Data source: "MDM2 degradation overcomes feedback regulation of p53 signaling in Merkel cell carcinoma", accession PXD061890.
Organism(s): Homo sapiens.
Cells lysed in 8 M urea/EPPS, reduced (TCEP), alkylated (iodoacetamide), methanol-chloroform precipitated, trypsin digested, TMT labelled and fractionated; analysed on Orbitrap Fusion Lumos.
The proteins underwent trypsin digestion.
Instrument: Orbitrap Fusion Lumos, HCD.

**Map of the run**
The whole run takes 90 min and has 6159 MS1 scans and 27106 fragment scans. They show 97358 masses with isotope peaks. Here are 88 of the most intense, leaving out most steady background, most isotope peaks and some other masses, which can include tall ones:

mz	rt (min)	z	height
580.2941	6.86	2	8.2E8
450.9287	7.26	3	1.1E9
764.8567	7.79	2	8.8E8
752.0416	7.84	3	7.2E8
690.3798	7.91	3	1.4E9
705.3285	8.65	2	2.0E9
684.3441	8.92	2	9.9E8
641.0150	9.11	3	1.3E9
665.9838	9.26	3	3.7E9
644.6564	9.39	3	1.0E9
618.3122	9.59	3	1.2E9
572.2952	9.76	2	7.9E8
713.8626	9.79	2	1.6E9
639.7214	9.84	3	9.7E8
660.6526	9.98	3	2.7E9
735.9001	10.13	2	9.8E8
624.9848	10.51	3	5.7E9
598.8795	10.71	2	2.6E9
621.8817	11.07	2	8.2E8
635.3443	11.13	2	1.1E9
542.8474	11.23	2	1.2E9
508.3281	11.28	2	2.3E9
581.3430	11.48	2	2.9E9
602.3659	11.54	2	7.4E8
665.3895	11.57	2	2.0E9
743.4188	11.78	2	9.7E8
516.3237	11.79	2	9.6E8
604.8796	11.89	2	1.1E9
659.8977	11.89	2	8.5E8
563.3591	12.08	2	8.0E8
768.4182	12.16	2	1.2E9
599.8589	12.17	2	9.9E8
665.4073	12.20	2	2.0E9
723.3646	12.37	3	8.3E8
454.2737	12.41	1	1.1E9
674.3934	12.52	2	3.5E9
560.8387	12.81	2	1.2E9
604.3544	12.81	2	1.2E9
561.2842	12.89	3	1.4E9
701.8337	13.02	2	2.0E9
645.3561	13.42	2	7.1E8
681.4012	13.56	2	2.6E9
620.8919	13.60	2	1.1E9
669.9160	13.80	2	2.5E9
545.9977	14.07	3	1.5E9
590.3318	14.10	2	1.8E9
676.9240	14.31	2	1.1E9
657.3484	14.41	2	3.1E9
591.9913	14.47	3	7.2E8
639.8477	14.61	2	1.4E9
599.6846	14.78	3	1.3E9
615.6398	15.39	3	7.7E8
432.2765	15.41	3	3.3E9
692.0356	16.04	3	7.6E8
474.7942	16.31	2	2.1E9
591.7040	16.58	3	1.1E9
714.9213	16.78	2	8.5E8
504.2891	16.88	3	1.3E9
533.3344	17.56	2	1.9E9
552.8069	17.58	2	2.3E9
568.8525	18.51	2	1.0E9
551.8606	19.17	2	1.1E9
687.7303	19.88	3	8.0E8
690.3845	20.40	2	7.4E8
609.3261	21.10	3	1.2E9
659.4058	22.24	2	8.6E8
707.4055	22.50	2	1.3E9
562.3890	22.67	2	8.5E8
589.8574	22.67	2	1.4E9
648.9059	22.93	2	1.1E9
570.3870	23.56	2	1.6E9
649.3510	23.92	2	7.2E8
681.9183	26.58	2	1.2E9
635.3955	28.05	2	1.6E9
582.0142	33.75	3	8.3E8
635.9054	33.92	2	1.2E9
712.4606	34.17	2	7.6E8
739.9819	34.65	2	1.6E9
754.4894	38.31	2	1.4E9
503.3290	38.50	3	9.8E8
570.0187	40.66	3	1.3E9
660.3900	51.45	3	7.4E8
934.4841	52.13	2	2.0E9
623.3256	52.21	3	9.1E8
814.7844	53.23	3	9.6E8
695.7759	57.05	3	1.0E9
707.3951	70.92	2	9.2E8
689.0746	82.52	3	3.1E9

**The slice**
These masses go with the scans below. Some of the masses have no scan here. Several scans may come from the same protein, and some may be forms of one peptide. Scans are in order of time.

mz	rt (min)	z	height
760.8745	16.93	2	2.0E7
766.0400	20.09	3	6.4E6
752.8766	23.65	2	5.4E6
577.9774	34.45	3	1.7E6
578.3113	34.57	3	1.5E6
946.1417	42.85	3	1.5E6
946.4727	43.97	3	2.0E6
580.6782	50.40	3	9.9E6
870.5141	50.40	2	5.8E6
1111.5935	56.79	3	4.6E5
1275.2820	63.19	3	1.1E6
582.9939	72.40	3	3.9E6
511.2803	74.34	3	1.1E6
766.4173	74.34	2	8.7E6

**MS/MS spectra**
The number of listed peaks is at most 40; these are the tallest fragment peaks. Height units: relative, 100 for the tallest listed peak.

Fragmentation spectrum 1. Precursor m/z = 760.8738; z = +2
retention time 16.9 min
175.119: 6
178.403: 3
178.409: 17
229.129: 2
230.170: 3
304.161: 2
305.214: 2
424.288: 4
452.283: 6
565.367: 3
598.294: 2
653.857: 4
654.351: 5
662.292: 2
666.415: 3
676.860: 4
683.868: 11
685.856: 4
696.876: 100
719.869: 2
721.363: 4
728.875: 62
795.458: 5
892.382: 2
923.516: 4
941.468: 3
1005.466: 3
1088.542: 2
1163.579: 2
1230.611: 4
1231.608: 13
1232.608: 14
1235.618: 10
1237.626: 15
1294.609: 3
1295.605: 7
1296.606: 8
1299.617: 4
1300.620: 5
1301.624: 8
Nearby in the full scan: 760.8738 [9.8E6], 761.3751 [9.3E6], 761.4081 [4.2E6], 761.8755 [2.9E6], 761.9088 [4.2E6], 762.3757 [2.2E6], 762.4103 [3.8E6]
Labelled peaks: {"728.875": "prec-CH4SO^2", "175.119": "y1", "452.283": "b1", "795.458": "b4", "923.516": "b5", "424.288": "a1", "565.367": "b2", "666.415": "b3", "1005.466": "y8-CH4SO", "305.214": "cleaved tag", "892.382": "y7-CH4SO", "662.292": "y5-CH4SO", "304.161": "y2"}
Peptide: [TMTpro]-FLTEQM[Oxidation]M[Oxidation]ER
Confidence: high, 90%
Could also be: none close

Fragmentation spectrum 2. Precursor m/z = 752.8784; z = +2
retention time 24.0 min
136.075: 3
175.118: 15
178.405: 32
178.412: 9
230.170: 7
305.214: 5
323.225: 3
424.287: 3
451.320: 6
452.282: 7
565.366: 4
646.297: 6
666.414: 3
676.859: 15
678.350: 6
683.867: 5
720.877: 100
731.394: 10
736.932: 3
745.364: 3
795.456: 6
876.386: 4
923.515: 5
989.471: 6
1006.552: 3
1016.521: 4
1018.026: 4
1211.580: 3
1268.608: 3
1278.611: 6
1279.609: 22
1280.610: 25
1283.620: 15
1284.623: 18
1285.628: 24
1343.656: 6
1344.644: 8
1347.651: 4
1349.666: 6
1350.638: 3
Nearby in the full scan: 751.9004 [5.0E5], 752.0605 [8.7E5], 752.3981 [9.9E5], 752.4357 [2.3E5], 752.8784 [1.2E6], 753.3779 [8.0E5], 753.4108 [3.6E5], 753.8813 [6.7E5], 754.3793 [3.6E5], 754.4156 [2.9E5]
Labelled peaks: {"720.877": "prec-CH4SO^2", "175.118": "y1", "452.282": "b1", "795.456": "b4", "646.297": "y5-CH4SO", "989.471": "y8-CH4SO", "305.214": "cleaved tag", "923.515": "b5", "876.386": "y7-CH4SO", "565.366": "b2", "1006.552": "b6-CH4SO", "424.287": "a1", "666.414": "b3"}
Peptide: [TMTpro]-FLTEQM[Oxidation]MER
Confidence: low, 50%
Could also be: [TMTpro]-FLTEQMM[Oxidation]ER (low, 40%)

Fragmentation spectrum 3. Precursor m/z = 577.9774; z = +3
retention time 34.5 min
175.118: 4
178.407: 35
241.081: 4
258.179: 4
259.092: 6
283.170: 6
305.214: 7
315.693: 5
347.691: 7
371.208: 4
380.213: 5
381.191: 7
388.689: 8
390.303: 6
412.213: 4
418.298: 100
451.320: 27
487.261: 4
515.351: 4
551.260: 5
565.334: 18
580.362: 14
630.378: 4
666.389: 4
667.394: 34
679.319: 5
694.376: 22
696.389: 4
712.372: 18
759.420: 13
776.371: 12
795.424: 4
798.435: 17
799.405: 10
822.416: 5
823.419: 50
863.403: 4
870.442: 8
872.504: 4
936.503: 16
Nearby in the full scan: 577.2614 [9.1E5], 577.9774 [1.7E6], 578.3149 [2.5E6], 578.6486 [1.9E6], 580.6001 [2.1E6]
Labelled peaks: {"418.298": "b1", "712.372": "y6-CH4SO", "776.371": "y6", "799.405": "y7-CH4SO", "388.689": "y6^2", "870.442": "y8-CH4SO", "381.191": "internal PPW", "305.214": "cleaved tag", "390.303": "a1", "679.319": "y5", "551.260": "y4", "863.403": "y7", "515.351": "b2", "175.118": "y1", "487.261": "y4-CH4SO"}
Peptide: [TMTpro]-LPPWASPQTM[Oxidation]QR
Confidence: very high, 99%
Could also be: none close
Likely interfering peptide: [TMTpro]-LM[Oxidation]EEIMSEK[TMTpro]/3 at m/z 578.65, with y1 451.320, b2 565.334, y2 580.362, y3 667.394, b3 694.376, y4 798.435, b4 823.419, b5 936.503

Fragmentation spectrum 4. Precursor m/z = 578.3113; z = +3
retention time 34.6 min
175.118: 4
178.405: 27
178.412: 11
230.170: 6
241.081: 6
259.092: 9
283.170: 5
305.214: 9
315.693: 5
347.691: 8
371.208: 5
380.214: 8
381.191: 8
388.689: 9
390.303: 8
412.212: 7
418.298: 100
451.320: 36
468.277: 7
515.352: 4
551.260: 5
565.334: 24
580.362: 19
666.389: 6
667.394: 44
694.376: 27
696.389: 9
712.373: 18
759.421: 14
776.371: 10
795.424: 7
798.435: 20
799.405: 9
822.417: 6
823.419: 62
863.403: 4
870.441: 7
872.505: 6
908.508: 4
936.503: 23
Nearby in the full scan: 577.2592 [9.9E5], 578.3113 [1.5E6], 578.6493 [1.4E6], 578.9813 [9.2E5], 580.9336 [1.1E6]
Labelled peaks: {"418.298": "b1", "712.373": "y6-CH4SO", "776.371": "y6", "305.214": "cleaved tag", "799.405": "y7-CH4SO", "388.689": "y6^2", "381.191": "internal PPW", "390.303": "a1", "870.441": "y8-CH4SO", "551.260": "y4", "175.118": "y1", "863.403": "y7", "515.352": "b2"}
Peptide: [TMTpro]-LPPWASPQTM[Oxidation]QR with an M+1 precursor
Confidence: very high, 99%
Could also be: none close

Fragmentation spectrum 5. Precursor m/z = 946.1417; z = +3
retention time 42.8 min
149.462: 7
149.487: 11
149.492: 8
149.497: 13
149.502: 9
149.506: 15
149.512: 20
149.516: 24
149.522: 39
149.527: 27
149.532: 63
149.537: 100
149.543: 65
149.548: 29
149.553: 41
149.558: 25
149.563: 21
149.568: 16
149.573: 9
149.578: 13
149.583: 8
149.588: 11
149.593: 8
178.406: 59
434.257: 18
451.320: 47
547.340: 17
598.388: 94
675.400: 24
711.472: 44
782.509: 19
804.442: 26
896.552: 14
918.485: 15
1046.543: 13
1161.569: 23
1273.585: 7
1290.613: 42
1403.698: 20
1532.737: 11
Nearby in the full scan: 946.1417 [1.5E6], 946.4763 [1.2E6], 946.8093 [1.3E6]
Labelled peaks: {"598.388": "y2", "451.320": "y1", "711.472": "y3", "1290.613": "b8", "804.442": "b4", "675.400": "b3", "1161.569": "b7", "1403.698": "b9", "434.257": "b1", "547.340": "b2", "918.485": "b5", "1046.543": "b6", "1532.737": "b10", "1273.585": "b8-NH3"}
Peptide: [TMTpro]-ELQENQDEIENMM[Oxidation]NSIFK[TMTpro]
Confidence: moderate, 65%
Could also be: [TMTpro]-ELQENQDEIENM[Oxidation]MNSIFK[TMTpro] (very low, 35%)

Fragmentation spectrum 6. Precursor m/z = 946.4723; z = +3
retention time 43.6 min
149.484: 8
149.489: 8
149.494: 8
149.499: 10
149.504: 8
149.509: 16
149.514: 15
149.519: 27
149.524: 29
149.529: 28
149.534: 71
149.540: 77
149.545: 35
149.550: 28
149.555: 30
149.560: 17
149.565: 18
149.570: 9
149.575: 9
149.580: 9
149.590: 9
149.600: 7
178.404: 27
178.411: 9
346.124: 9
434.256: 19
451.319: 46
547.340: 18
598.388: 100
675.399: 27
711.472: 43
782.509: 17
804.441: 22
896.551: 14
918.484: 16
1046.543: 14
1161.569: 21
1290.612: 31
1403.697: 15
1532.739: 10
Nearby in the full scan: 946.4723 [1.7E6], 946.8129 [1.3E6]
Labelled peaks: {"598.388": "y2", "451.319": "y1", "711.472": "y3", "1290.612": "b8", "675.399": "b3", "804.441": "b4", "1161.569": "b7", "434.256": "b1", "547.340": "b2", "918.484": "b5", "1403.697": "b9", "1046.543": "b6", "1532.739": "b10"}
Peptide: [TMTpro]-ELQENQDEIENMM[Oxidation]NSIFK[TMTpro] with an M+1 precursor
Confidence: low, 60%
Could also be: [TMTpro]-ELQENQDEIENM[Oxidation]MNSIFK[TMTpro] with an M+1 precursor (very low, 35%)

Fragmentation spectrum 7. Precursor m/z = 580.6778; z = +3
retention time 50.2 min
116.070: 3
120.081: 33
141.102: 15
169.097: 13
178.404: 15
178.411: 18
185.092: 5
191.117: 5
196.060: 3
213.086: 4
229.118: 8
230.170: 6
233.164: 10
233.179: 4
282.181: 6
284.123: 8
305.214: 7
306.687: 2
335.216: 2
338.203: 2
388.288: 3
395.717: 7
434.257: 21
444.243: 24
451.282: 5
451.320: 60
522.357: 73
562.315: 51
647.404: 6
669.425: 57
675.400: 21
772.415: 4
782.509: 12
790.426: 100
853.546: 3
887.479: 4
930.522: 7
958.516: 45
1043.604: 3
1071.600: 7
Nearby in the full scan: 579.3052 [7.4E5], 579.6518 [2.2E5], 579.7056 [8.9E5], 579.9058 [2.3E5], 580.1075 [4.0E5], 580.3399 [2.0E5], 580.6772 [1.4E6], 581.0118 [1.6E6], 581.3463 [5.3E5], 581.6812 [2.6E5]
Labelled peaks: {"790.426": "b4", "522.357": "y2", "451.320": "y1", "669.425": "y3", "562.315": "b2", "958.516": "b6", "120.081": "immonium F", "675.400": "b3", "434.257": "b1", "141.102": "internal PA-CO", "169.097": "internal PA", "782.509": "y4", "229.118": "internal ID", "284.123": "internal DPA", "930.522": "a6", "305.214": "cleaved tag", "1071.600": "b7", "282.181": "internal PAL", "647.404": "a3", "185.092": "internal DP-CO", "887.479": "b5", "772.415": "b4-H2O", "213.086": "internal DP", "853.546": "y5", "1043.604": "a7", "335.216": "y3^2"}
Peptide: [TMTpro]-EQIDPALFAK[TMTpro]
Confidence: very high, 99%
Could also be: none close

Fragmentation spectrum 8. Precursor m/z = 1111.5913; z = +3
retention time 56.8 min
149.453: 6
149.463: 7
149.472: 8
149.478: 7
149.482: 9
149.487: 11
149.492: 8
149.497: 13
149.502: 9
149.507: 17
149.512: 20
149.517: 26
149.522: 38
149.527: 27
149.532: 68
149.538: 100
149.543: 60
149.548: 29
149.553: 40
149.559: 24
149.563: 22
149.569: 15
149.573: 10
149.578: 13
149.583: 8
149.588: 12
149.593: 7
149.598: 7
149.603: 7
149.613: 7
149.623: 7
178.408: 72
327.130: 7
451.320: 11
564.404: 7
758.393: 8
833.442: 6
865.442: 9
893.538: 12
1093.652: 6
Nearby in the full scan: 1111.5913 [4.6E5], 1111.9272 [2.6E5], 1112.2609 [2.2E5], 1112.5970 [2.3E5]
Labelled peaks: {"893.538": "y5", "451.320": "y1", "865.442": "b12^2", "758.393": "b10^2", "564.404": "y2", "1093.652": "y7"}
Peptide: [TMTpro]-LLHM[Oxidation]ESQLQDVDPGGDLATVNSQLK[TMTpro]
Confidence: high, 90%
Could also be: none close

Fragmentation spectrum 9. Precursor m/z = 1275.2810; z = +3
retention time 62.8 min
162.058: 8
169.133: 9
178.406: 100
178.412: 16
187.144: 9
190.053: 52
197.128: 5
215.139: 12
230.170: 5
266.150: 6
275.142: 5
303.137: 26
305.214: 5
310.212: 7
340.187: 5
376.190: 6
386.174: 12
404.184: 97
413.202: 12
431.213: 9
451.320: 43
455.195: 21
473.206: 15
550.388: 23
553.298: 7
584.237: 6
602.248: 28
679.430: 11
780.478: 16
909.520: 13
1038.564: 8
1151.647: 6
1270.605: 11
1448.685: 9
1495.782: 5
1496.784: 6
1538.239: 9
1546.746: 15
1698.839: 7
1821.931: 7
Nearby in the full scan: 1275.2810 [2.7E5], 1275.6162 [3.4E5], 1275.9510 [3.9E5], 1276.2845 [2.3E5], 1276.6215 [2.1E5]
Labelled peaks: {"404.184": "b3", "190.053": "b1", "451.320": "y1", "602.248": "b5-H2O", "303.137": "b2", "550.388": "y2", "780.478": "y4", "473.206": "b4-H2O", "909.520": "y5", "386.174": "b3-H2O", "215.139": "internal IT", "679.430": "y3", "431.213": "internal ITSE", "187.144": "internal IT-CO", "169.133": "internal PV-CO", "1038.564": "y6", "162.058": "a1", "310.212": "internal LPV", "553.298": "internal PVLQD", "376.190": "a3", "1496.784": "y11 M+1", "1151.647": "y7", "275.142": "a2", "305.214": "cleaved tag", "197.128": "internal PV", "340.187": "b3-CH4SO", "1495.782": "y11"}
Peptide: [Acetyl]-M[Oxidation]ITSELPVLQDSTNETTAHSDAGSELEETEVK[TMTpro]
Confidence: high, 90%
Could also be: none close

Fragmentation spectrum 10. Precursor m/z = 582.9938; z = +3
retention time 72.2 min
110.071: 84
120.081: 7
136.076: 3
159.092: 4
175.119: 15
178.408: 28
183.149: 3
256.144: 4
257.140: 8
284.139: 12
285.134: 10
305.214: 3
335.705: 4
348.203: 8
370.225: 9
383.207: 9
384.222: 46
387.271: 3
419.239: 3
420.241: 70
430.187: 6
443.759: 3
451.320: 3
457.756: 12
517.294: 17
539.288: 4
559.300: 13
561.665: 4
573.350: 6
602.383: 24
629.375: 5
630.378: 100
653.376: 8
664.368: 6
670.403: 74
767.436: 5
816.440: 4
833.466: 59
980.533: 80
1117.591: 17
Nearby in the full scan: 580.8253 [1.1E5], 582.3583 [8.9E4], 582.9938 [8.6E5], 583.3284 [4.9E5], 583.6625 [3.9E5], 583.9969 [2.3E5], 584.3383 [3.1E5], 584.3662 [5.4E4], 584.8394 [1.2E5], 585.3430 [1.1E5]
Labelled peaks: {"630.378": "b3", "110.071": "immonium H", "980.533": "y7", "670.403": "y5", "420.241": "b1", "833.466": "y6", "384.222": "b4^2", "602.383": "a3", "517.294": "b2", "1117.591": "y8", "175.119": "y1", "559.300": "y8^2", "457.756": "b5^2", "284.139": "internal PW", "285.134": "internal HF", "383.207": "internal PWV", "257.140": "internal HF-CO", "653.376": "y5-NH3", "348.203": "internal PLH", "120.081": "immonium F", "573.350": "y4", "664.368": "y10^2", "767.436": "b4", "256.144": "internal PW-CO", "335.705": "y5^2", "159.092": "immonium W", "539.288": "b6^2", "816.440": "y6-NH3", "387.271": "y3", "305.214": "cleaved tag", "136.076": "immonium Y"}
Peptide: [TMTpro]-DPLHFYPWVLR
Confidence: very high, 99%
Could also be: none close

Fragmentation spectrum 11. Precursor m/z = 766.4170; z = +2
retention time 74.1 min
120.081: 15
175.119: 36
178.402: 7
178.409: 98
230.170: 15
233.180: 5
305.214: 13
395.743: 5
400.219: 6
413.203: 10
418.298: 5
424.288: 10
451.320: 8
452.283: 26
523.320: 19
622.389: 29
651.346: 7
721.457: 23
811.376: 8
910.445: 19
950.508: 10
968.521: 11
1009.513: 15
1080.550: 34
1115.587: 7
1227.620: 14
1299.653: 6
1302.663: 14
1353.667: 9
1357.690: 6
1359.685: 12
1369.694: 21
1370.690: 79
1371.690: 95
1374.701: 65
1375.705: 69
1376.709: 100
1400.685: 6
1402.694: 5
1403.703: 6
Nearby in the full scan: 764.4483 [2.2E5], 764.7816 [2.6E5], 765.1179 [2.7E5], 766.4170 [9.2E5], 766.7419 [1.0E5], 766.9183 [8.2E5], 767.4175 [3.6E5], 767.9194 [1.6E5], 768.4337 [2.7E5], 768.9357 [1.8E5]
Labelled peaks: {"175.119": "y1", "1080.550": "y9", "622.389": "b3", "452.283": "b1", "721.457": "b4", "910.445": "y7", "523.320": "b2", "1009.513": "y8", "120.081": "immonium F", "305.214": "cleaved tag", "968.521": "b6", "424.288": "a1", "950.508": "b6-H2O", "811.376": "y6", "651.346": "y5", "1115.587": "b7", "400.219": "y3-NH3"}
Peptide: [TMTpro]-FAVVC[Carbamidomethyl]SFLER
Confidence: very high, 99%
Could also be: none close

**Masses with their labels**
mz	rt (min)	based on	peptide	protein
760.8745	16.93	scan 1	[TMTpro]-FLTEQM[Oxidation]M[Oxidation]ER	STAG1
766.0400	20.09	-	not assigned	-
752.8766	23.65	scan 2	[TMTpro]-FLTEQM[Oxidation]MER (site uncertain)	STAG1
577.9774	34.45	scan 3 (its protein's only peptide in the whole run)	[TMTpro]-LPPWASPQTM[Oxidation]QR	ACP2 (rests on one peptide)
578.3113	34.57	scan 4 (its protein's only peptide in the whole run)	[TMTpro]-LPPWASPQTM[Oxidation]QR with an M+1 precursor	ACP2 (rests on one peptide)
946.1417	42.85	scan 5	[TMTpro]-ELQENQDEIENMM[Oxidation]NSIFK[TMTpro] (site uncertain)	STAG1
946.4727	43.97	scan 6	[TMTpro]-ELQENQDEIENMM[Oxidation]NSIFK[TMTpro] with an M+1 precursor (site uncertain)	STAG1
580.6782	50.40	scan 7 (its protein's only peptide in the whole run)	[TMTpro]-EQIDPALFAK[TMTpro]	SDE2 (rests on one peptide)
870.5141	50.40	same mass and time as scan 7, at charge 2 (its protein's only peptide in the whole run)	[TMTpro]-EQIDPALFAK[TMTpro]	SDE2 (rests on one peptide)
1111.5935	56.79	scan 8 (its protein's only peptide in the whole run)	[TMTpro]-LLHM[Oxidation]ESQLQDVDPGGDLATVNSQLK[TMTpro]	SPTBN4 (rests on one peptide)
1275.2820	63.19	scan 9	[Acetyl]-M[Oxidation]ITSELPVLQDSTNETTAHSDAGSELEETEVK[TMTpro]	STAG1
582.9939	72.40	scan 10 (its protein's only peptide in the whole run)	[TMTpro]-DPLHFYPWVLR	EMX1 (rests on one peptide)
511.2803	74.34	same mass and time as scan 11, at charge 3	[TMTpro]-FAVVC[Carbamidomethyl]SFLER	RSF1
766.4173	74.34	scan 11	[TMTpro]-FAVVC[Carbamidomethyl]SFLER	RSF1

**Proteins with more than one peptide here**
- Scans 1, 2, 5, 6 and 9: 3 peptides of Cohesin subunit SA-1 (STAG1, Q8WVM7). These scans cover residues 1-32, 276-293 and 1029-1037 of its 1258 residues.